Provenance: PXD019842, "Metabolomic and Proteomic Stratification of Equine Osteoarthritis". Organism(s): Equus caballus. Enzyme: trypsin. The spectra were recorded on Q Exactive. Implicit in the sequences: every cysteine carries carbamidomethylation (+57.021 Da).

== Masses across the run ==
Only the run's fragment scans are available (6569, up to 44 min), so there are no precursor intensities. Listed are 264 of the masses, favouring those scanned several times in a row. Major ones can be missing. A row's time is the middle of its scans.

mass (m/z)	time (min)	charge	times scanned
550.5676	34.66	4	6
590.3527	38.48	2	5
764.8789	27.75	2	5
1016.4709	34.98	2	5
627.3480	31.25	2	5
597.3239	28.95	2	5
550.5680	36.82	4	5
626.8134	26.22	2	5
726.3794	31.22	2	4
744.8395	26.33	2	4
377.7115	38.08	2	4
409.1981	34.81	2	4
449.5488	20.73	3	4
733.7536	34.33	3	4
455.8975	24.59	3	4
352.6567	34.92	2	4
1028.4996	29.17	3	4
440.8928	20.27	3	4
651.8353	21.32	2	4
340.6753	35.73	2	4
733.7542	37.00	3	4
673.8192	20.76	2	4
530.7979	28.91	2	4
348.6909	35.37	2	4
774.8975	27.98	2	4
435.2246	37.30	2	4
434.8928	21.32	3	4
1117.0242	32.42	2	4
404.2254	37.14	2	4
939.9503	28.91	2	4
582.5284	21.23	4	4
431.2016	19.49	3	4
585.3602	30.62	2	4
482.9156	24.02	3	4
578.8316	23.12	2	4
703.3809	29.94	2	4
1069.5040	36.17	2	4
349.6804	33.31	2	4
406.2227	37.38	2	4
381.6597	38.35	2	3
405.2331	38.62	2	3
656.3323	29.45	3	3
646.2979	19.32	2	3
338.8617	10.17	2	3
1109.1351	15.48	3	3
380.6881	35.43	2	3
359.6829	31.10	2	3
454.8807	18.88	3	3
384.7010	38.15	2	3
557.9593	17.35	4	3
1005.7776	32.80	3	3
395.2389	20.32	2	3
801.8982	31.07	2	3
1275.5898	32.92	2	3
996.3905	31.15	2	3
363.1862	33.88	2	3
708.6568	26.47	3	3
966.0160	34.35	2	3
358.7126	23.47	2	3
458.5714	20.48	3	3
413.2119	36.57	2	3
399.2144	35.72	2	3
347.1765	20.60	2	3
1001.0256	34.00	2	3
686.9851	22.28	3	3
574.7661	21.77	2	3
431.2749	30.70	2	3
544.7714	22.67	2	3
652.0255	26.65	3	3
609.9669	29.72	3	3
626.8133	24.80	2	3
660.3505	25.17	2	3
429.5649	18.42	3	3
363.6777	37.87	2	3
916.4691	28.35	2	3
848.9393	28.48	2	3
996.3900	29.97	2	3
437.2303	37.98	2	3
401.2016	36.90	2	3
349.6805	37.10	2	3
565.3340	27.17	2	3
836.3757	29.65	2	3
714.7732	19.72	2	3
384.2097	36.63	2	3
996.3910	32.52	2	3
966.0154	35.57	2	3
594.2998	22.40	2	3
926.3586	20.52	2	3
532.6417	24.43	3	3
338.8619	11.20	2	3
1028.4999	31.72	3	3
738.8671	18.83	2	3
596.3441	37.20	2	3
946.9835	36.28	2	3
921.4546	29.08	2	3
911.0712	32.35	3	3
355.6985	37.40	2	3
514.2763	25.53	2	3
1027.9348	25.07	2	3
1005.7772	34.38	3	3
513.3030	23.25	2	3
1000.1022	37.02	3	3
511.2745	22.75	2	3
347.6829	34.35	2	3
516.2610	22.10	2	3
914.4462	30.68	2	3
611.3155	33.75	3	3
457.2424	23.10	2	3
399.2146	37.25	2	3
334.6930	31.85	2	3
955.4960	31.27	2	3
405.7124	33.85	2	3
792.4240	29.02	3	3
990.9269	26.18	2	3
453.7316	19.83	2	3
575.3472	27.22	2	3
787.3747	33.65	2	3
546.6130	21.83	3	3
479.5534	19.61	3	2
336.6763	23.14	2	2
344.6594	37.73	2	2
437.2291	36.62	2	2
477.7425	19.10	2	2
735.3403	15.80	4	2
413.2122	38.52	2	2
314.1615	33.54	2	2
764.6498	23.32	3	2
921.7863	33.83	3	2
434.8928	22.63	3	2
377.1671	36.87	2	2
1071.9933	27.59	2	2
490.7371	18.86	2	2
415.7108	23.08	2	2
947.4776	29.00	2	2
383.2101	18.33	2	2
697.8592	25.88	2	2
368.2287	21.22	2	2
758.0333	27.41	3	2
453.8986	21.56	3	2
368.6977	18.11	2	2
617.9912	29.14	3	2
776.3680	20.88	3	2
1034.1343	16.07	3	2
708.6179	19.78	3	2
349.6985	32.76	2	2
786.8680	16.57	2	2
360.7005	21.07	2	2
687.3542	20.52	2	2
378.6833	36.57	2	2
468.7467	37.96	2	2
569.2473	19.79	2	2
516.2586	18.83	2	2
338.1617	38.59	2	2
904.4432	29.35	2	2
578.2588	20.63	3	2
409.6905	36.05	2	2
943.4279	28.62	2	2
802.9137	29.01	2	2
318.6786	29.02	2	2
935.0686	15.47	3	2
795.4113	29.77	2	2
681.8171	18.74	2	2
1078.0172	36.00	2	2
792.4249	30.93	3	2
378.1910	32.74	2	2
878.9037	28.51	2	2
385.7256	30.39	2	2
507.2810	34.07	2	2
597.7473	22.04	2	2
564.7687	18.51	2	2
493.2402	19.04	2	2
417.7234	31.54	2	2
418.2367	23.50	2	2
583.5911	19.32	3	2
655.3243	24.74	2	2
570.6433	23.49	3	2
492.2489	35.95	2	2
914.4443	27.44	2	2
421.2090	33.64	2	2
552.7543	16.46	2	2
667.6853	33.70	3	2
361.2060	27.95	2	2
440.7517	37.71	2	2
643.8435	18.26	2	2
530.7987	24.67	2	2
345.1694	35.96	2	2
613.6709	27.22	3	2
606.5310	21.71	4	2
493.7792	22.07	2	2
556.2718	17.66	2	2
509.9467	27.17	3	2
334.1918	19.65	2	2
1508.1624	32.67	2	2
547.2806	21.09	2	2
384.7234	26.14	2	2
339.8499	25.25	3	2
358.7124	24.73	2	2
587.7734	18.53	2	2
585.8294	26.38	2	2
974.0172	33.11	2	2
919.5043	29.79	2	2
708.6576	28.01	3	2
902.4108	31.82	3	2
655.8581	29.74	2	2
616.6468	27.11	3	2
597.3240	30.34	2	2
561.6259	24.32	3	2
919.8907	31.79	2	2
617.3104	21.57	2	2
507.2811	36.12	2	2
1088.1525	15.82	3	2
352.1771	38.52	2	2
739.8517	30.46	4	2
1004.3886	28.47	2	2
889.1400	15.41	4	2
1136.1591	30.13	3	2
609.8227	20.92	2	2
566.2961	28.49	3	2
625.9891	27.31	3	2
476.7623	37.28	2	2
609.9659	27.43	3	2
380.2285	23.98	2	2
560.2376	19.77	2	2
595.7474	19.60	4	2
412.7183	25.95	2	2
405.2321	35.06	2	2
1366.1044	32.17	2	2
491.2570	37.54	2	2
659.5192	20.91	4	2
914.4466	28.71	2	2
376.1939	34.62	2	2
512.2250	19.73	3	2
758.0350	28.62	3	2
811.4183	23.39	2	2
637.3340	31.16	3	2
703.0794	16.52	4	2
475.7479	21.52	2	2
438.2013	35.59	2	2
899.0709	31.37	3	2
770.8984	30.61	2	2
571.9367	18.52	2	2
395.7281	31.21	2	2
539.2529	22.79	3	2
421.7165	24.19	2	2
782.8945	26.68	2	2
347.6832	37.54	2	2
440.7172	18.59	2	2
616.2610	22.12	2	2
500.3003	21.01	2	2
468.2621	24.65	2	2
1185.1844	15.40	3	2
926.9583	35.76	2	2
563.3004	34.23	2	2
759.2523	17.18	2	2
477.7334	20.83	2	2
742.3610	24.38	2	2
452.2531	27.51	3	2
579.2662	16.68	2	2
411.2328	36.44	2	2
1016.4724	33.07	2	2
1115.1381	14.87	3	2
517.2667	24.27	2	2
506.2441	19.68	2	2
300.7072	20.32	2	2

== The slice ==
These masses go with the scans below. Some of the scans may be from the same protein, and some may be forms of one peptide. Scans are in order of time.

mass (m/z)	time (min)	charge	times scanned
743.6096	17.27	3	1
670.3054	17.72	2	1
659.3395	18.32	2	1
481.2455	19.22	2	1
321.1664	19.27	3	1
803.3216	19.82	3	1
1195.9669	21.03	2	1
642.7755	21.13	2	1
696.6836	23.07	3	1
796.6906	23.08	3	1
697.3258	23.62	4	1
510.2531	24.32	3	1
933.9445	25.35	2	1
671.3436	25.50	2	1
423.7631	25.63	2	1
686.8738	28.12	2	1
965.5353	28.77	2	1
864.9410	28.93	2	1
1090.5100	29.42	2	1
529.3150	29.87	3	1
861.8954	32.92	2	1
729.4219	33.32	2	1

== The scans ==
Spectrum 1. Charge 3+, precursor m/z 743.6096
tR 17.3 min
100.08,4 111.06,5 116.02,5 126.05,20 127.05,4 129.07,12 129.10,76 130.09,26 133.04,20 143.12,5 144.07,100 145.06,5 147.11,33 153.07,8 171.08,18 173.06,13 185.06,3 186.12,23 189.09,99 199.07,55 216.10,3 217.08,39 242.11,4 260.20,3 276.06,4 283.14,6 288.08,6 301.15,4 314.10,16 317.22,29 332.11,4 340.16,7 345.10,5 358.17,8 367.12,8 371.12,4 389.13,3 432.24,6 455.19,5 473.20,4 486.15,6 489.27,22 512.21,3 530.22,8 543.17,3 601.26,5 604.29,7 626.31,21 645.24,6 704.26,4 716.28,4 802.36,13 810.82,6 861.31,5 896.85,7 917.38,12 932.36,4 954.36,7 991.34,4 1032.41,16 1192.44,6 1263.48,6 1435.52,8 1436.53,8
Matched peaks: no assignments
Top candidate: unidentified

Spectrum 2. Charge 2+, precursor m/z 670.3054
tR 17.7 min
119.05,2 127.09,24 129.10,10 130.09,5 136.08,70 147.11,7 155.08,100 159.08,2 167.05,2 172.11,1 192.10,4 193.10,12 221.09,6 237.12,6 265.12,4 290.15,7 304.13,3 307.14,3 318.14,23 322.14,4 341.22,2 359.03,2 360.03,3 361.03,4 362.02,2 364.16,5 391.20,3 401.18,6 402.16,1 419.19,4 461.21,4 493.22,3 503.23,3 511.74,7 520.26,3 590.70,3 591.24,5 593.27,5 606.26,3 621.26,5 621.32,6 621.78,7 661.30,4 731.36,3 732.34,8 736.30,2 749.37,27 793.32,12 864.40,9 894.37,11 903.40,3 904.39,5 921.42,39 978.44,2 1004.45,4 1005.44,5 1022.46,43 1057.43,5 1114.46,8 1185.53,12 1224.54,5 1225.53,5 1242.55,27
Matched peaks: 127.09 is a2, 129.10 is y1-18, 130.09 is y1-17, 136.08 is immonium Y, 147.11 is y1, 155.08 is b2, 159.08 is internal TG, 193.10 is internal GY-28, 221.09 is internal GY, 237.12 is internal YT-28, 265.12 is internal YT, 290.15 is a3, 304.13 is internal GYT-18, 307.14 is y2, 318.14 is b3, 322.14 is internal GYT, 364.16 is y3, 391.20 is a4, 401.18 is b4-18, 402.16 is internal TGDQ, 419.19 is b4, 461.21 is y8^2, 503.23 is y4-17, 511.74 is y9^2, 520.26 is y4, 591.24 is b6, 593.27 is y10^2, 621.78 is y11^2, 661.30 is prec-18^2, 731.36 is y6-18, 732.34 is y6-17, 749.37 is y6, 864.40 is y7, 903.40 is y8-18, 904.39 is y8-17, 921.42 is y8, 1004.45 is y9-18, 1005.44 is y9-17, 1022.46 is y9, 1185.53 is y10, 1224.54 is y11-18, 1225.53 is y11-17, 1242.55 is y11
Top candidate: PGYTGDQTRGCK
Conf.: 99%
Protein: Thrombospondin-4 (THBS4, F7E0P3)

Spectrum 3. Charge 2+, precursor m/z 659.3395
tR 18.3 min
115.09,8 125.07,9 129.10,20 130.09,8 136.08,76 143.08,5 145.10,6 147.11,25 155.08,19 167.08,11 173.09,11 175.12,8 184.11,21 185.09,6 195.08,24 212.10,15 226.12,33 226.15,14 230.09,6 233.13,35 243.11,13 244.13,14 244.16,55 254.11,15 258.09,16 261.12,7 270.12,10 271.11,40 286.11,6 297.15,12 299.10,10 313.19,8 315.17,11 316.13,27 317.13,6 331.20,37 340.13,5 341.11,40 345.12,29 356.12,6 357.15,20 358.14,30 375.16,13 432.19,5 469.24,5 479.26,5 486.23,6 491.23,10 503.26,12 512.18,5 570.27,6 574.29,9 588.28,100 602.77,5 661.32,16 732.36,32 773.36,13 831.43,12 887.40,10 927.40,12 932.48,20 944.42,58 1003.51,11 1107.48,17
Matched peaks: 145.10 is a2, 155.08 is b2-18, 173.09 is b2, 175.12 is y1, 226.12 is b3-18, 244.13 is b3, 297.15 is b4-18, 315.17 is b4, 469.24 is b6-18, 486.23 is y5-17, 503.26 is y5, 574.29 is y6, 661.32 is y7, 732.36 is y8, 831.43 is y9, 932.48 is y10, 1003.51 is y11
Top candidate: ATAAATVASAGPSSR
Conf.: 99%
Protein: Microtubule-associated protein (MAP4, A0A3Q2LJQ0)
Probably mixed in: NPYGNNAPCSPK [z=2] - 147.11 is y1, 212.10 is b2, 244.16 is y2, 331.20 is y3, 375.16 is b3, 432.19 is b4, 491.23 is y4, 588.28 is y5, 773.36 is y7, 887.40 is y8, 944.42 is y9, 1107.48 is y10

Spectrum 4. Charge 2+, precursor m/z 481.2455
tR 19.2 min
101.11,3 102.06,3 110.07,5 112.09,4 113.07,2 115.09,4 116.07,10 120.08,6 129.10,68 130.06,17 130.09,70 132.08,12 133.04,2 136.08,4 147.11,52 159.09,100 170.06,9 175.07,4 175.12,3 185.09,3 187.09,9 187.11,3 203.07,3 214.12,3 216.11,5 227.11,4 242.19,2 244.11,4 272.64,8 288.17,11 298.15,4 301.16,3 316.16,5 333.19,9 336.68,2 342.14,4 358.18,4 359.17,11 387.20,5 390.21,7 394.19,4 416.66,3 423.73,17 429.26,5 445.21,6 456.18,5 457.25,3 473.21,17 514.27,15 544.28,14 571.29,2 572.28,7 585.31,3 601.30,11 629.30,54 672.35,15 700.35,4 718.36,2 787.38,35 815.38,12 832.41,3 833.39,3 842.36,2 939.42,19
Matched peaks: 101.11 is immonium K, 112.09 is immonium R-17, 129.10 is y1-18, 130.09 is y1-17, 147.11 is y1, 159.09 is immonium W, 175.07 is a2, 203.07 is b2, 214.12 is internal NV, 216.11 is internal GW-28, 244.11 is internal GW, 316.16 is y2-17, 333.19 is y2, 342.14 is b3-17, 358.18 is internal SRN, 359.17 is b3, 390.21 is y3, 423.73 is y7^2, 445.21 is a4, 456.18 is b4-17, 457.25 is internal SRNV, 473.21 is b4, 544.28 is a5, 572.28 is b5, 601.30 is a6, 629.30 is b6, 787.38 is a7, 815.38 is b7
Top candidate: DSRNVGWK
Conf.: 99%
Protein: Thrombospondin-4 (THBS4, F7E0P3)

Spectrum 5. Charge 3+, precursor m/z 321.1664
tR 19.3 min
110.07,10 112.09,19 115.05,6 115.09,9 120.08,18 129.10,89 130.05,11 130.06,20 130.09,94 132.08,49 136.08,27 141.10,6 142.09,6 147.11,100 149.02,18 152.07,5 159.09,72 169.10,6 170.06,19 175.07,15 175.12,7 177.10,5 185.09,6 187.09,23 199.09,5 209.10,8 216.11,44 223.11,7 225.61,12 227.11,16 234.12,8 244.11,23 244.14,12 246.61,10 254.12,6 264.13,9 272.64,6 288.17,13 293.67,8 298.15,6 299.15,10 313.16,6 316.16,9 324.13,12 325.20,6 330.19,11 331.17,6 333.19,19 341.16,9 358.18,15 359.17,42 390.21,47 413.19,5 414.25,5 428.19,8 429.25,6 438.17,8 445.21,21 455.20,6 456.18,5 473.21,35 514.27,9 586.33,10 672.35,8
The same neutral mass as scan 4, in a different charge state and at about the same time. The peaks in common include scan 4's b3, b4, y1, y2 and y3.
Matched peaks: 112.09 is immonium R-17, 129.10 is y1-18, 130.09 is y1-17, 147.11 is y1, 159.09 is immonium W, 175.07 is a2, 316.16 is y2-17, 331.17 is a3, 333.19 is y2, 341.16 is b3-18, 358.18 is internal SRN, 359.17 is b3, 390.21 is y3, 445.21 is a4, 455.20 is b4-18, 456.18 is b4-17, 473.21 is b4
Top candidate: DSRNVGWK
Conf.: 99%
Protein: Thrombospondin-4 (THBS4, F7E0P3)

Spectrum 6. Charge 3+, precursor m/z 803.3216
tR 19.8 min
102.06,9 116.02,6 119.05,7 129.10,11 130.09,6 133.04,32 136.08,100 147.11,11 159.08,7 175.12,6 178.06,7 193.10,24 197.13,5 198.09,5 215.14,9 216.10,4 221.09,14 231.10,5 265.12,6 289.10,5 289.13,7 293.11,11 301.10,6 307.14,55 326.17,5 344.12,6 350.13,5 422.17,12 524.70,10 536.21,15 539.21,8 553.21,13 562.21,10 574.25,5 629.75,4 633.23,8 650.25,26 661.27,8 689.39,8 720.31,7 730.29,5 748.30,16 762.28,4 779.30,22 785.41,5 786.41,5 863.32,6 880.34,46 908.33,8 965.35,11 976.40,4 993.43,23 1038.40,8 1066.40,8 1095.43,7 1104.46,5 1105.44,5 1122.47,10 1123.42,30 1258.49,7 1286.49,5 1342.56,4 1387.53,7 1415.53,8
Matched peaks: 102.06 is immonium E, 129.10 is y1-18, 130.09 is y1-17, 133.04 is a1, 136.08 is immonium Y, 147.11 is y1, 159.08 is internal GT, 193.10 is internal GY-28, 197.13 is internal LT-18, 198.09 is internal GTG-18, 215.14 is internal LT, 216.10 is internal GTG, 221.09 is internal GY, 231.10 is internal TE, 265.12 is internal YE-28, 289.10 is b2, 289.13 is y2-18, 293.11 is internal YE, 307.14 is y2, 344.12 is internal NND, 350.13 is internal GYE, 422.17 is y3, 524.70 is b9-18^2, 536.21 is y4, 553.21 is b10-18^2, 562.21 is b10^2, 633.23 is y5-17, 650.25 is y5, 661.27 is b5, 720.31 is a6, 730.29 is b6-18, 748.30 is b6, 779.30 is y6, 863.32 is y7-17, 880.34 is y7, 908.33 is b7, 965.35 is b8, 976.40 is y8-17, 993.43 is y8, 1038.40 is a9, 1066.40 is b9, 1095.43 is a10, 1104.46 is y9-18, 1105.44 is y9-17, 1122.47 is y9, 1123.42 is b10, 1258.49 is a11, 1286.49 is b11, 1342.56 is y11, 1387.53 is a12, 1415.53 is b12
Top candidate: CQRESSCGTGYELTENNDCK
Conf.: 99%
Protein: Fibulin-1 (FBLN1, A0A3Q2GXX5)

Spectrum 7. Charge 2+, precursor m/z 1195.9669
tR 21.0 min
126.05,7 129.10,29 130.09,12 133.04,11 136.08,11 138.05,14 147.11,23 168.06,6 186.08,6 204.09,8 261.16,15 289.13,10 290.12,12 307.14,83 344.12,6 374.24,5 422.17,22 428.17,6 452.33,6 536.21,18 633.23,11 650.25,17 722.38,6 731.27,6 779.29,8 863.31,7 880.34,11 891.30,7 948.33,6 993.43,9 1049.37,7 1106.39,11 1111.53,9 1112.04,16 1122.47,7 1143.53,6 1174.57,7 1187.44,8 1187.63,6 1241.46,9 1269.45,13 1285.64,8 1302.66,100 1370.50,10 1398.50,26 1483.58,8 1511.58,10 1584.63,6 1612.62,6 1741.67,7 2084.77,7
Compared with scan 6, the neutral mass is about 17.02 Da lighter. Shared peaks include that scan's y2, y3, y4, y5, y6, y7, y8 and y9. Shifted by that mass: that scan's b6 to 731.27, b7 to 891.30, b8 to 948.33, b9 to 1049.37, b10 to 1106.39.
Matched peaks: 129.10 is y1-18, 130.09 is y1-17, 133.04 is a1, 136.08 is immonium Y, 147.11 is y1, 289.13 is y2-18, 290.12 is y2-17, 307.14 is y2, 344.12 is internal NND, 422.17 is y3, 428.17 is b3, 536.21 is y4, 633.23 is y5-17, 650.25 is y5, 731.27 is b6, 779.29 is y6, 863.31 is y7-17, 880.34 is y7, 891.30 is b7, 948.33 is b8, 993.43 is y8, 1049.37 is b9, 1106.39 is b10, 1122.47 is y9, 1187.44 is prec-17^2, 1241.46 is a11, 1269.45 is b11, 1370.50 is a12, 1398.50 is b12, 1483.58 is y13-17, 1511.58 is b13, 1584.63 is a14, 1612.62 is b14, 1741.67 is b15, 2084.77 is b18
Top candidate: CQ[Ammonia-loss]RESSCGTGYELTENNDCK
Conf.: 70%
Protein: Fibulin-1 (FBLN1, A0A3Q2GXX5), if the peptide is right

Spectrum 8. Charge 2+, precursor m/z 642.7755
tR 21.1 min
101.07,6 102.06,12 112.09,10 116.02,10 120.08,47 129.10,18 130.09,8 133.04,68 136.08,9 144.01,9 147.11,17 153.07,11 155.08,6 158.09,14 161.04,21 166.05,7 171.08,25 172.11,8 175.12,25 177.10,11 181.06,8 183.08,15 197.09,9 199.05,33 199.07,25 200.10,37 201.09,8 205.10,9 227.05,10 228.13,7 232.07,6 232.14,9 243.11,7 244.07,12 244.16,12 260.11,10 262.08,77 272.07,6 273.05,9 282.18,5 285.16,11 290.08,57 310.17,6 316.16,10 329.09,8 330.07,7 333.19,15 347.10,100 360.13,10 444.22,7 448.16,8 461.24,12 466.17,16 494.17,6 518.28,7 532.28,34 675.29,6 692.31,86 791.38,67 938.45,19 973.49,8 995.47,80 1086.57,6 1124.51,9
Matched peaks: 101.07 is immonium Q, 102.06 is immonium E, 112.09 is immonium R-17, 120.08 is immonium F, 133.04 is a1, 158.09 is y1-17, 172.11 is internal AQ-28, 175.12 is y1, 177.10 is internal GF-28, 200.10 is internal AQ, 205.10 is internal GF, 232.07 is internal CA, 232.14 is y2, 260.11 is internal VC, 262.08 is a2, 272.07 is b2-18, 290.08 is b2, 316.16 is y3-17, 329.09 is b3-18, 333.19 is y3, 347.10 is b3, 360.13 is internal CAQ, 444.22 is y4-17, 461.24 is y4, 466.17 is a4, 494.17 is b4, 532.28 is y5, 675.29 is y6-17, 692.31 is y6, 791.38 is y7, 938.45 is y8, 995.47 is y9, 1124.51 is y10
Top candidate: CEGFVCAQTGR
Conf.: 99%
Protein: Complement component C8 beta chain (C8B, A0A3Q2LBD1)

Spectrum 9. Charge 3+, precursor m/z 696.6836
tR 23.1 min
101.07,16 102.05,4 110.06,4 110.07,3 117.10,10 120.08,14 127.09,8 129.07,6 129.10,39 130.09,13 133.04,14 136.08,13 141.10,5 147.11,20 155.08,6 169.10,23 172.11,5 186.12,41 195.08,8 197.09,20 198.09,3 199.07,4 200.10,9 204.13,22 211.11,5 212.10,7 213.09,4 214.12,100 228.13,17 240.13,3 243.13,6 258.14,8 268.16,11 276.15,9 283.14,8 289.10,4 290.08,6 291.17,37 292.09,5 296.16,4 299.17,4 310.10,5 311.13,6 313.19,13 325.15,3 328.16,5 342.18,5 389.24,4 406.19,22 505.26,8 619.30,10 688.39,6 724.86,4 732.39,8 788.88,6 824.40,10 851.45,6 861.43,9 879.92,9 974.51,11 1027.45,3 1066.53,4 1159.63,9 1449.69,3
Matched peaks: 101.07 is immonium Q, 102.05 is immonium E, 129.07 is internal AG, 129.10 is y1-18, 130.09 is y1-17, 133.04 is immonium C(cam), 147.11 is y1, 172.11 is internal QA-28, 186.12 is a2, 197.09 is b2-17, 200.10 is internal QA, 204.13 is y2, 214.12 is b2, 228.13 is internal VQ, 243.13 is internal LE, 289.10 is internal GAC, 290.08 is internal CE, 291.17 is y3, 296.16 is b3-17, 299.17 is internal VQA, 313.19 is b3, 328.16 is internal QAGA, 342.18 is internal NVQ, 406.19 is y4, 505.26 is y5, 619.30 is y6, 724.86 is y13^2, 732.39 is y7, 788.88 is y15^2, 824.40 is y16^2, 861.43 is y8, 879.92 is y17-17^2, 974.51 is y9, 1159.63 is y11
Top candidate: VNVQAGACEGKLELNVDSGK
Conf.: 99%
Protein: C4a anaphylatoxin (LOC100059239, A0A9L0R7H5)

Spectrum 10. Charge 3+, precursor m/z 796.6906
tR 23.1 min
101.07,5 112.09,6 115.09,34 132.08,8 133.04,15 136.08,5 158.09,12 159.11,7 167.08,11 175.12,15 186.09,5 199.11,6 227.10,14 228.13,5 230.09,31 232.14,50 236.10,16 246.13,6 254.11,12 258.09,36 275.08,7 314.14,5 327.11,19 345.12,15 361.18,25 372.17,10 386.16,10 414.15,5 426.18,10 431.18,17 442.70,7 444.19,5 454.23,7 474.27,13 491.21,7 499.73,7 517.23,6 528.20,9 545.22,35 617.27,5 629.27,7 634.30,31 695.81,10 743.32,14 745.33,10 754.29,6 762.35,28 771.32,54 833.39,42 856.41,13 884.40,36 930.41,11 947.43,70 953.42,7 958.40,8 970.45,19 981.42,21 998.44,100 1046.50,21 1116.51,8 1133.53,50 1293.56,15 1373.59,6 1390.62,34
Matched peaks: 101.07 is immonium Q, 112.09 is immonium R-17, 133.04 is immonium C(cam), 158.09 is y1-17, 175.12 is y1, 186.09 is internal NA, 199.11 is internal PE-28, 227.10 is internal PE, 228.13 is internal LN, 230.09 is internal PC-28, 232.14 is y2, 258.09 is internal PC, 275.08 is b2, 314.14 is internal NAQ, 327.11 is internal PCS-18, 345.12 is internal PCS, 361.18 is y3, 386.16 is b6^2, 414.15 is b3-17, 431.18 is b3, 442.70 is b7^2, 444.19 is internal PCSV, 454.23 is internal NPEL, 474.27 is y4, 491.21 is b8-17^2, 499.73 is b8^2, 517.23 is a4, 528.20 is b4-17, 545.22 is b4, 617.27 is y5-17, 629.27 is internal PCSVNA, 634.30 is y5, 695.81 is y12^2, 743.32 is a6, 745.33 is y6-17, 754.29 is b6-17, 762.35 is y6, 771.32 is b6, 833.39 is y7, 856.41 is a7, 884.40 is b7, 930.41 is y8-17, 947.43 is y8, 970.45 is a8, 981.42 is b8-17, 998.44 is b8, 1046.50 is y9, 1116.51 is y10-17, 1133.53 is y10, 1293.56 is y11, 1373.59 is y12-17, 1390.62 is y12
Top candidate: NCRNPELNPCSVNAQCIEGR
Conf.: 99%
Protein: Thrombospondin-4 (THBS4, F7E0P3)

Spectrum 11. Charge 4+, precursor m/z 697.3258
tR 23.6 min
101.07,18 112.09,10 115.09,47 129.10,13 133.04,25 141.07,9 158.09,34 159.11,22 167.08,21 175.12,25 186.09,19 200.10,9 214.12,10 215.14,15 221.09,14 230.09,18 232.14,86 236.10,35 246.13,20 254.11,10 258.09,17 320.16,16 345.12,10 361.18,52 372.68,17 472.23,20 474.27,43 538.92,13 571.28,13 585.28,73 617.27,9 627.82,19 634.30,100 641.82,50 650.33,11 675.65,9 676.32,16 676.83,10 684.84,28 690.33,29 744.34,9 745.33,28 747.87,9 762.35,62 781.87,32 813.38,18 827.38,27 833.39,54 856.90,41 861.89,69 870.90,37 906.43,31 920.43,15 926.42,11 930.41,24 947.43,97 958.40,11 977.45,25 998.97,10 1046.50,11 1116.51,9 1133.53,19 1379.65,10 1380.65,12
Against scan 10, this peptide measures about 398.22 Da heavier. Recurring here: that scan's y3, y4, y5, y6, y7, y8, y9 and y10. Moved by the same mass, divided by the ion's charge: that scan's b6^2 to 585.28 (b9^2 here), b7^2 to 641.82 (b10^2 here).
Matched peaks: 101.07 is immonium Q, 112.09 is immonium R-17, 133.04 is immonium C(cam), 158.09 is y1-17, 175.12 is y1, 186.09 is internal NA, 200.10 is internal AQ, 214.12 is internal VN, 215.14 is a2, 230.09 is internal PC-28, 232.14 is y2, 258.09 is internal PC, 345.12 is internal PCS, 361.18 is y3, 372.68 is y6-18^2, 472.23 is b7^2, 474.27 is y4, 585.28 is b9^2, 617.27 is y5-17, 634.30 is y5, 641.82 is b10^2, 675.65 is b17^3, 690.33 is b11-17^2, 744.34 is y6-18, 745.33 is y6-17, 762.35 is y6, 827.38 is b13^2, 833.39 is y7, 861.89 is b14-18^2, 870.90 is b14^2, 920.43 is b15^2, 926.42 is b7-17, 930.41 is y8-17, 947.43 is y8, 977.45 is b16^2, 1046.50 is y9, 1116.51 is y10-17, 1133.53 is y10, 1379.65 is b11-17, 1380.65 is b11-17 isotope
Top candidate: IERNCRNPELNPCSVNAQCIEGR
Conf.: 99%
Protein: Thrombospondin-4 (THBS4, F7E0P3)

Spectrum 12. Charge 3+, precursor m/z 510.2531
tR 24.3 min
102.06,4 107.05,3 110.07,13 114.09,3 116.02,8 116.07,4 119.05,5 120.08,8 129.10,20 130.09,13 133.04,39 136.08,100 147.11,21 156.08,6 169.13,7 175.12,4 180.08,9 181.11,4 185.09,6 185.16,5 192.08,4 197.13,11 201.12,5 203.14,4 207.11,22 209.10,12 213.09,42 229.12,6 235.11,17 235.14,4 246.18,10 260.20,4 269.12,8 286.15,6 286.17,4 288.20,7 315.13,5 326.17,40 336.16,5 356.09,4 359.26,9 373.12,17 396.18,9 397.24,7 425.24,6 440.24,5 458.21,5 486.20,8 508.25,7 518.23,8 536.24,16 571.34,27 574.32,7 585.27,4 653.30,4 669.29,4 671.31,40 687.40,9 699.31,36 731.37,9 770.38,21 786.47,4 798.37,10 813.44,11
Matched peaks: 102.06 is a1, 129.10 is y1-18, 130.09 is y1-17, 133.04 is immonium C(cam), 136.08 is immonium Y, 147.11 is y1, 246.18 is y2, 269.12 is b2-17, 286.15 is b2, 286.17 is y5^2, 326.17 is internal PDL, 359.26 is y3, 373.12 is internal CPD, 425.24 is internal PDLV, 486.20 is internal CPDL, 508.25 is a4, 518.23 is b4-18, 536.24 is b4, 571.34 is y5, 671.31 is a5, 699.31 is b5, 731.37 is y6, 770.38 is a6, 798.37 is b6
Top candidate: ERYSYVCPDLVK
Conf.: 99%
Protein: Actin-related protein 3B-like protein (K9K2D8)

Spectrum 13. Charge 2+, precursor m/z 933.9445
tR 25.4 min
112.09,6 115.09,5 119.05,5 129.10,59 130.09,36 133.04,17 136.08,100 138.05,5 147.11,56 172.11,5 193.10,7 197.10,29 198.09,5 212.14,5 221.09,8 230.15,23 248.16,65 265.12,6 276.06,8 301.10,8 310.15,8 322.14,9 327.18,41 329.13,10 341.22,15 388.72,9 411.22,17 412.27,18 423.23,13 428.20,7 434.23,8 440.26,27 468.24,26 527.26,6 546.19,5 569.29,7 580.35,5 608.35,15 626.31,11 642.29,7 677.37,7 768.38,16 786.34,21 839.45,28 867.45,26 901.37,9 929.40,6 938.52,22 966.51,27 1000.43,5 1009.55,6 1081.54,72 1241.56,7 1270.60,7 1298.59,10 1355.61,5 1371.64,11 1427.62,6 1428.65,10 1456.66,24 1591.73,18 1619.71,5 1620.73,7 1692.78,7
Matched peaks: 112.09 is immonium R-17, 129.10 is y1-18, 130.09 is y1-17, 133.04 is immonium C(cam), 136.08 is immonium Y, 147.11 is y1, 193.10 is internal GY-28, 221.09 is internal GY, 230.15 is y2-18, 248.16 is y2, 265.12 is internal YT, 276.06 is internal DC, 310.15 is b3-17, 322.14 is internal TGY, 327.18 is b3, 329.13 is internal PAC, 411.22 is y3, 412.27 is a4, 423.23 is b4-17, 428.20 is internal PACV, 434.23 is b8^2, 440.26 is b4, 468.24 is y4, 527.26 is internal PACVV, 569.29 is y5, 580.35 is a6, 608.35 is b6, 626.31 is y6, 642.29 is internal PACVVD, 768.38 is b7, 786.34 is y7, 839.45 is a8, 867.45 is b8, 901.37 is y8, 938.52 is a9, 966.51 is b9, 1000.43 is y9, 1081.54 is b10, 1241.56 is b11, 1270.60 is a12, 1298.59 is b12, 1427.62 is y13, 1456.66 is b14, 1591.73 is a15, 1619.71 is b15
Top candidate: [Acetyl]-AGRLPACVVDCGTGYTK
Conf.: 99%
Protein: Actin related protein 3 (ACTR3, A0A5F5PZ18)

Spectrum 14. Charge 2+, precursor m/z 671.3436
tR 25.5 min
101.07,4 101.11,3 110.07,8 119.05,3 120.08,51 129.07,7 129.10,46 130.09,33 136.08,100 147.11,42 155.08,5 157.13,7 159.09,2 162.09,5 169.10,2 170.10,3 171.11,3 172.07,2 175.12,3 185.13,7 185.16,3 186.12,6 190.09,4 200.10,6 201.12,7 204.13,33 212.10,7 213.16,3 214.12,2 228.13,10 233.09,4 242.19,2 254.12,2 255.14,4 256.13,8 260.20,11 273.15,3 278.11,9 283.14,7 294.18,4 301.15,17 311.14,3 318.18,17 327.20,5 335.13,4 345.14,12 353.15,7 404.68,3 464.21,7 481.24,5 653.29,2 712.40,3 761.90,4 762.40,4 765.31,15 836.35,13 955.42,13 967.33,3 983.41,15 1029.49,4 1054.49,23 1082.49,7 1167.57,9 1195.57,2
Matched peaks: 101.07 is a2, 101.11 is immonium K, 120.08 is immonium F, 129.07 is b2, 129.10 is y1-18, 130.09 is y1-17, 147.11 is y1, 200.10 is b3, 242.19 is y2-18, 260.20 is y2, 765.31 is b8, 836.35 is b9, 955.42 is a10, 983.41 is b10, 1029.49 is y9, 1054.49 is a11, 1082.49 is b11, 1167.57 is a12, 1195.57 is b12
Top candidate: AGALNSNDAFVLK with a sodium ion in place of a proton (+21.982 Da) (unlocalised)
Conf.: 90%
Protein: Gelsolin (GSN, Q28372)

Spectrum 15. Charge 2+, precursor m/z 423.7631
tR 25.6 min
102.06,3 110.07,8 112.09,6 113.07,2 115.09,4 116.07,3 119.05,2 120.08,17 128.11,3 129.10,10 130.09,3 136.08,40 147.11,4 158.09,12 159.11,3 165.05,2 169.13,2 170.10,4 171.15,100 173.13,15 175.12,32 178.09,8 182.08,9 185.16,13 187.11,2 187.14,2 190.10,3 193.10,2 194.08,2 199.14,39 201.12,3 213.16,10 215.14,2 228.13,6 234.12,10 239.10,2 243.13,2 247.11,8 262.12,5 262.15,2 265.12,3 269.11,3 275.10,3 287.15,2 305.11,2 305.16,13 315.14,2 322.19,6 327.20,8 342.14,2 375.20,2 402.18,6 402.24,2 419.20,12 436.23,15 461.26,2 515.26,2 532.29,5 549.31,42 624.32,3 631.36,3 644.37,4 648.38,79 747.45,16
Matched peaks: 112.09 is immonium R-17, 120.08 is immonium F, 158.09 is y1-17, 171.15 is a2, 175.12 is y1, 185.16 is internal VL-28, 199.14 is b2, 213.16 is internal VL, 228.13 is internal LN, 234.12 is internal NF-28, 262.12 is internal NF, 305.16 is y2-17, 322.19 is y2, 327.20 is internal VLN, 375.20 is internal LNF, 419.20 is y3-17, 436.23 is y3, 532.29 is y4-17, 549.31 is y4, 631.36 is y5-17, 648.38 is y5, 747.45 is y6
Top candidate: VVVLNFR
Conf.: 99%
Protein: Procollagen C-endopeptidase enhancer 2 (PCOLCE2, A0A5F5PKQ8)

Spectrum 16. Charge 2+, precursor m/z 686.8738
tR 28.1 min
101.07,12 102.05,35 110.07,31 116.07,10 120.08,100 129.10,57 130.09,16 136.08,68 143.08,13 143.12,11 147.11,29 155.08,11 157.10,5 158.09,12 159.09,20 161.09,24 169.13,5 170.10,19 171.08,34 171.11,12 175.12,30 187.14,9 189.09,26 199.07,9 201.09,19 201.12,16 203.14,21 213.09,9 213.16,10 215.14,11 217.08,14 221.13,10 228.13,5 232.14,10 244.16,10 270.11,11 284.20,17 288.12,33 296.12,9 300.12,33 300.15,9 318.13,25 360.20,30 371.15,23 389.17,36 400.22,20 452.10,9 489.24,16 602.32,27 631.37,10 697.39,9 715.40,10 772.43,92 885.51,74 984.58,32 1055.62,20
Matched peaks: 101.07 is immonium Q, 102.05 is immonium E, 143.12 is internal AV-28, 158.09 is y1-17, 161.09 is a2, 171.08 is b2-18, 171.11 is internal AV, 175.12 is y1, 189.09 is b2, 199.07 is internal SE-18, 201.09 is internal EA, 213.16 is internal VL, 217.08 is internal SE, 232.14 is y2, 270.11 is internal SEA-18, 284.20 is internal AVL, 288.12 is internal SEA, 300.12 is b3-18, 300.15 is internal EAV, 318.13 is b3, 360.20 is y3, 371.15 is b4-18, 389.17 is b4, 489.24 is y4, 602.32 is y5, 697.39 is y6-18, 715.40 is y6, 772.43 is y7, 885.51 is y8, 984.58 is y9, 1055.62 is y10
Top candidate: TSEAVLGLLEQGR
Conf.: 99%
Protein: Fatty acid synthase (FASN, F7DDN1)

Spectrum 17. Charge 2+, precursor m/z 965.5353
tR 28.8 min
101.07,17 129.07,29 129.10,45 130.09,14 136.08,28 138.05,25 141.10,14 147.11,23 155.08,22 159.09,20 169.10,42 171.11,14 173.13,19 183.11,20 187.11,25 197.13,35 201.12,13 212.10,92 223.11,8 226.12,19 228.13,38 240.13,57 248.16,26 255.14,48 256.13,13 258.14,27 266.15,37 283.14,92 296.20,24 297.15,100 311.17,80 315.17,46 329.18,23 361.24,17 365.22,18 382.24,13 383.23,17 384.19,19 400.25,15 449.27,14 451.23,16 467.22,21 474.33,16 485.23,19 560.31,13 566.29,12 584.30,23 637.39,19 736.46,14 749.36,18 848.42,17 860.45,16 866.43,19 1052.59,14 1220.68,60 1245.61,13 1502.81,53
Matched peaks: 101.07 is a2, 129.07 is b2, 129.10 is y1-18, 130.09 is y1-17, 136.08 is immonium Y, 147.11 is y1, 212.10 is internal PGG, 226.12 is internal GAP, 228.13 is b3, 240.13 is internal APA, 248.16 is y2, 256.13 is internal PAS, 258.14 is internal AVS, 283.14 is internal PGGA, 297.15 is b4-18, 315.17 is b4, 329.18 is internal GATV, 361.24 is y3, 384.19 is internal PASGA, 451.23 is internal PGGAPA, 474.33 is y4, 485.23 is internal PASGAT, 637.39 is y5, 736.46 is y6, 1052.59 is y10, 1220.68 is y12, 1502.81 is y16
Top candidate: GAVSLPGGAPASGATVYLLTK
Conf.: 99%
Protein: Cartilage intermediate layer protein (CILP, F7C2J3)

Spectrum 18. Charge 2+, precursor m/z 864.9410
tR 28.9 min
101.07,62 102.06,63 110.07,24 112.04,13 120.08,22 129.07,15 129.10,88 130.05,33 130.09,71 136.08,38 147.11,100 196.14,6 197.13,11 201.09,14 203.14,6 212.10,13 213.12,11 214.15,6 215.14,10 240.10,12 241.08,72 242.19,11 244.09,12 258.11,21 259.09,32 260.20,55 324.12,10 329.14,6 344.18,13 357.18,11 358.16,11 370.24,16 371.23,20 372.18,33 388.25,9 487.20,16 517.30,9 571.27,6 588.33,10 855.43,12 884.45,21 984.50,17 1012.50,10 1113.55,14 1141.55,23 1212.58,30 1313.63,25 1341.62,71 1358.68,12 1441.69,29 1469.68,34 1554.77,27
Matched peaks: 102.06 is a1, 129.10 is y1-18, 130.09 is y1-17, 147.11 is y1, 240.10 is internal EAG-18, 242.19 is y2-18, 258.11 is internal EAG, 260.20 is y2, 370.24 is y4-18, 371.23 is y4-17, 388.25 is y4, 517.30 is y5, 1212.58 is b12, 1313.63 is a13, 1341.62 is b13, 1441.69 is a15, 1469.68 is b15
Top candidate: ESSSVPPRGVESEAGIK
Conf.: 65%
Protein: CAMPATH-1 antigen (CD52, A0A9L0S3L2), if the peptide is right

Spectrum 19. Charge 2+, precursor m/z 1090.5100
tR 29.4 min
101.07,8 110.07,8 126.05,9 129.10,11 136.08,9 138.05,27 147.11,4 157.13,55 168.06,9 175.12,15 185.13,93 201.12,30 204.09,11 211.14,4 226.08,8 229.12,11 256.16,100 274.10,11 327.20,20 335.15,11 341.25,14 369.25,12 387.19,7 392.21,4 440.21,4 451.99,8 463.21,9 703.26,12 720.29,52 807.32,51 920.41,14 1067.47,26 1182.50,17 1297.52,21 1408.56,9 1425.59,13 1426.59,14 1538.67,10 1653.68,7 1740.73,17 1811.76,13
Matched peaks: 101.07 is immonium Q, 157.13 is a2, 175.12 is y1, 185.13 is b2, 201.12 is internal IS, 229.12 is internal DL, 256.16 is b3, 274.10 is internal ASD, 335.15 is y2, 341.25 is a4, 369.25 is b4, 387.19 is internal IASD, 463.21 is y4, 703.26 is y6-17, 720.29 is y6, 807.32 is y7, 920.41 is y8, 1067.47 is y9, 1182.50 is y10, 1297.52 is y11, 1408.56 is y12-17, 1425.59 is y12, 1426.59 is y12 isotope, 1538.67 is y13, 1740.73 is y15, 1811.76 is y16
Top candidate: AIAIASDLQDDFISPCGACR
Conf.: 99%
Protein: cytidine deaminase (CDA, F7BMU5)

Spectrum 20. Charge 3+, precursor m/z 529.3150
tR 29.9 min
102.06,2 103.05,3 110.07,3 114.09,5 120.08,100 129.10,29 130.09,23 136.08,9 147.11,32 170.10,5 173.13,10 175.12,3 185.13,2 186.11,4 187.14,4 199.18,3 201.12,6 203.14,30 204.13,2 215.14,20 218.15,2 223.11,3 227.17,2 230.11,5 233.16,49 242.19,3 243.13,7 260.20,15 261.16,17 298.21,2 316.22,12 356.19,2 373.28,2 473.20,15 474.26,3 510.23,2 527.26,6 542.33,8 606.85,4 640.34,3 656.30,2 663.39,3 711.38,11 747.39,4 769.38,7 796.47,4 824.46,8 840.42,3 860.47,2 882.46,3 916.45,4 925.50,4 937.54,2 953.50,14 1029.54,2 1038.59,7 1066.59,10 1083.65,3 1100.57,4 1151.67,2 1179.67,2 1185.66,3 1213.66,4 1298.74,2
Matched peaks: 102.06 is immonium E, 120.08 is immonium F, 129.10 is y1-18, 130.09 is y1-17, 147.11 is y1, 185.13 is internal IA, 187.14 is y3^2, 199.18 is internal LL-28, 215.14 is internal LE-28, 227.17 is internal LL, 233.16 is a2, 242.19 is y2-18, 243.13 is internal LE, 260.20 is y2, 261.16 is b2, 298.21 is internal IAL, 373.28 is y3, 527.26 is internal PSRAD, 542.33 is y10^2, 606.85 is y11^2, 640.34 is internal PSRADI, 663.39 is y12^2, 1029.54 is b9, 1083.65 is y10, 1185.66 is a11, 1213.66 is b11
Top candidate: LFLEPSRADIALLK
Conf.: 99%
Protein: Plasminogen (PLG, A0A9L0SQ87)

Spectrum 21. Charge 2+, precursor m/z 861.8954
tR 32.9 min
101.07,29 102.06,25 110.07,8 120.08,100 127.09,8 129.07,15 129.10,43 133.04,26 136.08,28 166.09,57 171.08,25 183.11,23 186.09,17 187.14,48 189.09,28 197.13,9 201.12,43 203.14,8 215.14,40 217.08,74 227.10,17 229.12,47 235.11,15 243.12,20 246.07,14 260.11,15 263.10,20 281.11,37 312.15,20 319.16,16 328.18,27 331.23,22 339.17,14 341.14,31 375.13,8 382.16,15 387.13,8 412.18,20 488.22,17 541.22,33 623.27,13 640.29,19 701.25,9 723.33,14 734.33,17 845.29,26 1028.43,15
Matched peaks: 102.06 is immonium E, 120.08 is immonium F, 133.04 is immonium C(cam), 166.09 is y1, 201.12 is a2, 229.12 is b2, 263.10 is y2-18, 281.11 is y2, 328.18 is b3, 341.14 is internal PEN, 375.13 is internal DVC, 382.16 is y3, 387.13 is internal CPE, 412.18 is internal PENA, 488.22 is b4, 541.22 is internal PENAE, 640.29 is internal PENAEV, 1028.43 is b9
Top candidate: IDVCPENAEVTLTDF
Conf.: 99%
Protein: Thrombospondin-4 (THBS4, F7E0P3)

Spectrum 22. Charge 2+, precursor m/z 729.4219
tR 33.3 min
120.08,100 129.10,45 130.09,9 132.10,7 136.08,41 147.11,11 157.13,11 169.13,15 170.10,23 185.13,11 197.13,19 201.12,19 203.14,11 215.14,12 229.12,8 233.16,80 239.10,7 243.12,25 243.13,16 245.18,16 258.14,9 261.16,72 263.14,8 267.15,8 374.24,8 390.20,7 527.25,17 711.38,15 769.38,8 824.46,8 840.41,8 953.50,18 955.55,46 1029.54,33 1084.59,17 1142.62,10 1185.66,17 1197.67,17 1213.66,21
Relative to scan 20, this peptide measures about 128.09 Da lighter. Recurring here: scan 20's b2, b9 and b11. Shifted by that mass: that scan's y2 to 132.10 (y1 here), y3 to 245.18 (y2 here), y10 to 955.55 (y9 here).
Matched peaks: 120.08 is immonium F, 132.10 is y1, 157.13 is internal IA-28, 185.13 is internal IA, 201.12 is internal DI-28, 215.14 is internal LE-28, 229.12 is internal DI, 233.16 is a2, 243.13 is internal LE, 245.18 is y2, 261.16 is b2, 374.24 is b3, 390.20 is internal FLE, 527.25 is internal PSRAD, 955.55 is y9, 1029.54 is b9, 1084.59 is y10, 1142.62 is b10, 1185.66 is a11, 1197.67 is y11, 1213.66 is b11
Top candidate: LFLEPSRADIALL
Conf.: 99%
Protein: Plasminogen (PLG, A0A9L0SQ87)

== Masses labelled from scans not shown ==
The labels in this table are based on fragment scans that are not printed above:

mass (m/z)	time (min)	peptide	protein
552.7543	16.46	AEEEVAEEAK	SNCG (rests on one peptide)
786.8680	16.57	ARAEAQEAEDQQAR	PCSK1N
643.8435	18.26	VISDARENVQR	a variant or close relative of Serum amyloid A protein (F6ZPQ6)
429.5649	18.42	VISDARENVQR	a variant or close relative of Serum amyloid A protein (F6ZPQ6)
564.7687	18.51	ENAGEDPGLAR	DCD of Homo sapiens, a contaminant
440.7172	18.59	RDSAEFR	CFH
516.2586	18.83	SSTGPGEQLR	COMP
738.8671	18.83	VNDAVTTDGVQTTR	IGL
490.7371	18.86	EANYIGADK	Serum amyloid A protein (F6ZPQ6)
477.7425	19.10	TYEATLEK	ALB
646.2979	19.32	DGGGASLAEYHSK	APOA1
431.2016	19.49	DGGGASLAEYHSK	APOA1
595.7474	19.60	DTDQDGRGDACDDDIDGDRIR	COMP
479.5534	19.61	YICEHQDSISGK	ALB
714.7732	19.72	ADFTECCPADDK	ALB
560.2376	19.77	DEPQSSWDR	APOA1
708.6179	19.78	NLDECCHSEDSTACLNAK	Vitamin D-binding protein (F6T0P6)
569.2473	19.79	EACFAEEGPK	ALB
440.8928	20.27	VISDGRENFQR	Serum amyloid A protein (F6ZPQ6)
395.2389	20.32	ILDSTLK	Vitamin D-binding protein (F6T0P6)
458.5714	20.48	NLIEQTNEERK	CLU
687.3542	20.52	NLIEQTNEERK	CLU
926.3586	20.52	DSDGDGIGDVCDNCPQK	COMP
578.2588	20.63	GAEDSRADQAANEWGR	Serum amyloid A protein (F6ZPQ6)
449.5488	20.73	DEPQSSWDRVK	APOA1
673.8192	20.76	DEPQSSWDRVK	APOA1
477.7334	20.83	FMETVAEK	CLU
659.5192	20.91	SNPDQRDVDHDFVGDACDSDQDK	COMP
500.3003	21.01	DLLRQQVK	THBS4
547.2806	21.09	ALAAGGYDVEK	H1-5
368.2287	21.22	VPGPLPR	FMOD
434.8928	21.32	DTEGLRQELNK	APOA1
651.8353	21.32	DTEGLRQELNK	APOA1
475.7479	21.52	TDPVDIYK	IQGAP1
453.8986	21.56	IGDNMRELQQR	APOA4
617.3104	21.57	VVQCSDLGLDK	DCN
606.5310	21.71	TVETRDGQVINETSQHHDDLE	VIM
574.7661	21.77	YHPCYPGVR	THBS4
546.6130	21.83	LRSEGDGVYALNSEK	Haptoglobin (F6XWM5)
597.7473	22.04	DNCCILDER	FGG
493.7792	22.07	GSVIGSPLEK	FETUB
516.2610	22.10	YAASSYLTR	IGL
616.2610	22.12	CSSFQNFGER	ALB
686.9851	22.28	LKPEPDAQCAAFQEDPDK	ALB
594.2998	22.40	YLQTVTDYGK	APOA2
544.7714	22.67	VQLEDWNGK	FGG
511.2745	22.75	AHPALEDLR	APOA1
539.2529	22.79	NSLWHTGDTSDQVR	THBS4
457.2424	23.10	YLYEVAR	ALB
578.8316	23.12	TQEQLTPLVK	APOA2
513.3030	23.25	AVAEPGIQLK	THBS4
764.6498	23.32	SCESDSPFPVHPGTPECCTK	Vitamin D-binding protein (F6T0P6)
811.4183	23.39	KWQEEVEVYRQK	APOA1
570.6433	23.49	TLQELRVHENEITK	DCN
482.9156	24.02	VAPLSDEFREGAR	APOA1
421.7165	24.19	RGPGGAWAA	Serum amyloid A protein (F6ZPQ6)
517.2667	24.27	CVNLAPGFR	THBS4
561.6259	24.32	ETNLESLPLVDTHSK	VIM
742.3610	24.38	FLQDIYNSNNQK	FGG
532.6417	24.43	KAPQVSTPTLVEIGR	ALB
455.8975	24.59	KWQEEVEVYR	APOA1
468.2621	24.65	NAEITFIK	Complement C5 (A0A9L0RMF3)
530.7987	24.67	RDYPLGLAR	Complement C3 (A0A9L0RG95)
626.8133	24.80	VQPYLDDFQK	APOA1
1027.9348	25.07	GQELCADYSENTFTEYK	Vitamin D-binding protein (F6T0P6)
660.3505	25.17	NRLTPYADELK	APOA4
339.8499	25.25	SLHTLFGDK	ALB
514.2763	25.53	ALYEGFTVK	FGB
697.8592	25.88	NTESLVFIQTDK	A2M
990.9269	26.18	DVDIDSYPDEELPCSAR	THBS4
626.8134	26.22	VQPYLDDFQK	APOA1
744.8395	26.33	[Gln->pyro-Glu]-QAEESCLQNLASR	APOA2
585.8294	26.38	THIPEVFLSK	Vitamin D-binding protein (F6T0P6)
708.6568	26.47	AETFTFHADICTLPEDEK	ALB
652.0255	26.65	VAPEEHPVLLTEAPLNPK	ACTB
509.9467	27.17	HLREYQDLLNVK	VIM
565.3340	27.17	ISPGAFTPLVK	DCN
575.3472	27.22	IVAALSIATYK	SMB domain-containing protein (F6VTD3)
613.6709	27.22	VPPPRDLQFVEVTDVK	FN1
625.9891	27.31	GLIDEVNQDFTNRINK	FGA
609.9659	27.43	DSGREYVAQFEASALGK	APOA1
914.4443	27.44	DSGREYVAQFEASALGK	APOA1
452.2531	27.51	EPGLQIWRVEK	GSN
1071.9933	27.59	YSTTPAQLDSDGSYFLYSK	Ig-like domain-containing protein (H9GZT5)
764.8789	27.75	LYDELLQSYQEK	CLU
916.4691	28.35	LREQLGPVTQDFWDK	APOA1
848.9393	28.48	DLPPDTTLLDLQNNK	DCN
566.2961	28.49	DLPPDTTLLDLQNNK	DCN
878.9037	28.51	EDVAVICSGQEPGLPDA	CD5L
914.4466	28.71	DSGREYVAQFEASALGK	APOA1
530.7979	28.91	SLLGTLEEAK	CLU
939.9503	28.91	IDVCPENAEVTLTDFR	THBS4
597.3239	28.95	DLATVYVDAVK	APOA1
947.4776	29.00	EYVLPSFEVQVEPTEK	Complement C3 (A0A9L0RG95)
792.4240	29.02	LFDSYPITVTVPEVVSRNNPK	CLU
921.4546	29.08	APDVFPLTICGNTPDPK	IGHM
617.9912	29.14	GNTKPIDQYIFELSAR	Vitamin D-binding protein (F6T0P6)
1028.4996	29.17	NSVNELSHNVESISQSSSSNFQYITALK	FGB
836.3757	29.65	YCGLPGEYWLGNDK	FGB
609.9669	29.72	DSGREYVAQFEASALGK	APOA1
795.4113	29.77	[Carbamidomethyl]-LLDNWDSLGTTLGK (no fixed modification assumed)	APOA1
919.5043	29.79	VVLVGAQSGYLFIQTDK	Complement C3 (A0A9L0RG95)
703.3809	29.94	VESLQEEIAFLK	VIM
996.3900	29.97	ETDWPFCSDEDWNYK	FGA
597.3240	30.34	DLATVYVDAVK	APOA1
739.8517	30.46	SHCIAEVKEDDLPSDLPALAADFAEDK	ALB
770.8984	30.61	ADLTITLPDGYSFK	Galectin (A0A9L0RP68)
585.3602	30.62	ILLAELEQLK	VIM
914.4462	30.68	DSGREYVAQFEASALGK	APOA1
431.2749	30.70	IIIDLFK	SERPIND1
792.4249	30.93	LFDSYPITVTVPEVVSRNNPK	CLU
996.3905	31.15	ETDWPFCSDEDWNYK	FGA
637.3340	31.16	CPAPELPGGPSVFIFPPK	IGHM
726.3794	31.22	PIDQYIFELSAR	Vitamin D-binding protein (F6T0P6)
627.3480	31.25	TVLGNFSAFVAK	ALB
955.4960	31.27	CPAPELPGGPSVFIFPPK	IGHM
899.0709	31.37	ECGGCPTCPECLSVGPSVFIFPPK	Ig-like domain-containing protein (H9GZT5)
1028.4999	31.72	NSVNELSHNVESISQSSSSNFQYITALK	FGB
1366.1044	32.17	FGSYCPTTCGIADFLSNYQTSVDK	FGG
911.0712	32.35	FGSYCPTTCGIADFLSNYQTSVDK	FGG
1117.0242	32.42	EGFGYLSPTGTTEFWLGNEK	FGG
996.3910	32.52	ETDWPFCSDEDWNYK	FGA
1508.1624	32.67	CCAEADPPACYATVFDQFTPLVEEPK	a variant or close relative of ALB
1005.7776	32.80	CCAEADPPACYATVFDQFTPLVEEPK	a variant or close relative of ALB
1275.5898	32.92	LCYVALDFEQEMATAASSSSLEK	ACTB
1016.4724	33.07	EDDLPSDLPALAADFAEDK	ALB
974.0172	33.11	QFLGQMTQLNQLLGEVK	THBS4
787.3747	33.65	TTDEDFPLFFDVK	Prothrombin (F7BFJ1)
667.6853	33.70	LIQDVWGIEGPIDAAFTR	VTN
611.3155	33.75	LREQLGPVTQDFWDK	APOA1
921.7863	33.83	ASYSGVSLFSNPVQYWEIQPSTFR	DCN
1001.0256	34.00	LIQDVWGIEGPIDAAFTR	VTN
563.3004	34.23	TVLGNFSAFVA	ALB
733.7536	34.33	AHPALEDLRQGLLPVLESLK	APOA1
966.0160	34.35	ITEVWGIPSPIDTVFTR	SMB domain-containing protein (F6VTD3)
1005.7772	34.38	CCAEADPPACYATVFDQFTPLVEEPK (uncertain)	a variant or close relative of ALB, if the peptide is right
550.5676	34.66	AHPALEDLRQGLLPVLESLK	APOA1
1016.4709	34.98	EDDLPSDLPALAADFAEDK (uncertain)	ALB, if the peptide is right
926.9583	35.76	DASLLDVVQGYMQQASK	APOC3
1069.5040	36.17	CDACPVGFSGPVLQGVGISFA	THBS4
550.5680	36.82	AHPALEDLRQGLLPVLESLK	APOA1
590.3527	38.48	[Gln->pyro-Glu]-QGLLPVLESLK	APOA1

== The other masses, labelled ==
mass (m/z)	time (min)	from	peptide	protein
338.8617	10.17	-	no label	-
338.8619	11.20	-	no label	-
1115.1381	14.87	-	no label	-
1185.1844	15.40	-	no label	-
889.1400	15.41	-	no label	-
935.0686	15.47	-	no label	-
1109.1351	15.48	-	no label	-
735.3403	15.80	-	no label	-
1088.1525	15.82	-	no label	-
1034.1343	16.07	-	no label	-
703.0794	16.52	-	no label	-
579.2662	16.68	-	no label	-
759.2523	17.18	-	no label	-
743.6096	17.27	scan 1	no label	-
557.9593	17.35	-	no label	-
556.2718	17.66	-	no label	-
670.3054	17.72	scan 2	PGYTGDQTRGCK	THBS4
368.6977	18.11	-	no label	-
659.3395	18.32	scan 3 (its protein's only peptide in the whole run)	ATAAATVASAGPSSR	MAP4 (rests on one peptide)
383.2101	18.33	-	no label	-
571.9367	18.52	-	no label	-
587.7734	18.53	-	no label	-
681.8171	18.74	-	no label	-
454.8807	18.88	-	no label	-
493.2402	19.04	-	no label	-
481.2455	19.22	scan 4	DSRNVGWK	THBS4
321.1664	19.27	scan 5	DSRNVGWK	THBS4
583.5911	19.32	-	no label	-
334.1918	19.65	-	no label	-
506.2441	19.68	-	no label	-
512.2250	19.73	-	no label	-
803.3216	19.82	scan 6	CQRESSCGTGYELTENNDCK	FBLN1
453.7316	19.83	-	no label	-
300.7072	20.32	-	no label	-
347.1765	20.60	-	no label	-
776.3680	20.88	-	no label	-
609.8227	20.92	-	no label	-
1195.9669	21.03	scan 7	CQ[Ammonia-loss]RESSCGTGYELTENNDCK (uncertain)	FBLN1, if the peptide is right
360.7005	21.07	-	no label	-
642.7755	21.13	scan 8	CEGFVCAQTGR	C8B
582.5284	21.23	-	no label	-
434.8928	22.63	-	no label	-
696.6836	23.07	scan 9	VNVQAGACEGKLELNVDSGK	C4a anaphylatoxin (A0A9L0R7H5)
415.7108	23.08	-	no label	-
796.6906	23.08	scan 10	NCRNPELNPCSVNAQCIEGR	THBS4
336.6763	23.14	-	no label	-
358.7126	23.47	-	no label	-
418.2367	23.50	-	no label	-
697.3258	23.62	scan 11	IERNCRNPELNPCSVNAQCIEGR	THBS4
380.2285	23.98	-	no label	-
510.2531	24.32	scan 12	ERYSYVCPDLVK	Actin-related protein 3B-like protein (K9K2D8)
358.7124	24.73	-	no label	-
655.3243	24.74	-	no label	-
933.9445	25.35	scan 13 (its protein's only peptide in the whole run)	[Acetyl]-AGRLPACVVDCGTGYTK	ACTR3 (rests on one peptide)
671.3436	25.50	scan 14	AGALNSNDAFVLK and a sodium ion in place of a proton (+21.982 Da), position not fixed by the fragments	GSN
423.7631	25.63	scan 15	VVVLNFR	PCOLCE2
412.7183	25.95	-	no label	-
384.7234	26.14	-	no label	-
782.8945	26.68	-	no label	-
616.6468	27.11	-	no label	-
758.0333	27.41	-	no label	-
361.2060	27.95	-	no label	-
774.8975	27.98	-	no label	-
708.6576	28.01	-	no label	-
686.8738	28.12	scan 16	TSEAVLGLLEQGR	FASN
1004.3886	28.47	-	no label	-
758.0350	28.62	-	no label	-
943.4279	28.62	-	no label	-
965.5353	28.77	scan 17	GAVSLPGGAPASGATVYLLTK	CILP
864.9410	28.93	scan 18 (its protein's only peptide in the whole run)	ESSSVPPRGVESEAGIK (uncertain)	CD52, if the peptide is right (rests on one peptide)
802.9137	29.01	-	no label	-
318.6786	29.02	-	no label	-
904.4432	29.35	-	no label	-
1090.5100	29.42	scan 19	AIAIASDLQDDFISPCGACR	CDA
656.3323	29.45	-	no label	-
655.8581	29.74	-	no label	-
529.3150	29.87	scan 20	LFLEPSRADIALLK	PLG
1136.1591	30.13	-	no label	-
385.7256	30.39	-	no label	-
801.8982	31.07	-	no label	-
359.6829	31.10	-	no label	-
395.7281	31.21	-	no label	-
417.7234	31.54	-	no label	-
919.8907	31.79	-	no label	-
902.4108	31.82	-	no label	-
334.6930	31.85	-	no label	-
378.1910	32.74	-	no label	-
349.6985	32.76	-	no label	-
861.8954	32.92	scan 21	IDVCPENAEVTLTDF	THBS4
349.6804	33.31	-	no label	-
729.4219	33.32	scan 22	LFLEPSRADIALL	PLG
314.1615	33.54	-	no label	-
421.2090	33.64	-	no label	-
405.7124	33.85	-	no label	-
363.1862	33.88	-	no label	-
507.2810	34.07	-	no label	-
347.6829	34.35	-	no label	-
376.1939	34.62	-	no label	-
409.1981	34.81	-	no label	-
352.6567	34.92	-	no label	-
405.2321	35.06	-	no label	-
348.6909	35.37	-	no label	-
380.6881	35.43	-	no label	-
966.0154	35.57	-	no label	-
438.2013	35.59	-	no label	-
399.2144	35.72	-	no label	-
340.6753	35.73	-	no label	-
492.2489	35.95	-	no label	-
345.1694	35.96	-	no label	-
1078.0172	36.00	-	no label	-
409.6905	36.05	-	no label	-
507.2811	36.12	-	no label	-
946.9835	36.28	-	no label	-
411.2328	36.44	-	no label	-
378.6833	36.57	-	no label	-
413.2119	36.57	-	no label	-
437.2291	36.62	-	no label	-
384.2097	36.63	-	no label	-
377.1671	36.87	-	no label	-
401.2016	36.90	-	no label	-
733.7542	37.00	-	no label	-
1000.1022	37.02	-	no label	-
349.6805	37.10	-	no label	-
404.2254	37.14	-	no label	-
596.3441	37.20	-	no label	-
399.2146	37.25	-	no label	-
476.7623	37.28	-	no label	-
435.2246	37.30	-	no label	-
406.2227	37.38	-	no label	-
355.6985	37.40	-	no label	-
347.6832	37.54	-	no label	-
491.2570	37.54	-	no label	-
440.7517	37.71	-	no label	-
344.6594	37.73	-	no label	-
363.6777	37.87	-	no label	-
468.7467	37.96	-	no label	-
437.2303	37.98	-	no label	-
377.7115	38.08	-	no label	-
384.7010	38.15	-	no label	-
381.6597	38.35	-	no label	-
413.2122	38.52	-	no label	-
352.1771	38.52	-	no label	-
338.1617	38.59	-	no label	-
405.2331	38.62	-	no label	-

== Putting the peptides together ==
- Scans 2, 4, 5, 10, 11 and 21: 5 peptides of Thrombospondin-4 (THBS4, F7E0P3). These scans cover residues 408-442, 716-730 and 869-876 of its 961 residues.
- Scans 20 and 22: 2 peptides of Plasminogen (PLG, A0A9L0SQ87). These scans cover residues 725-738 of its 878 residues.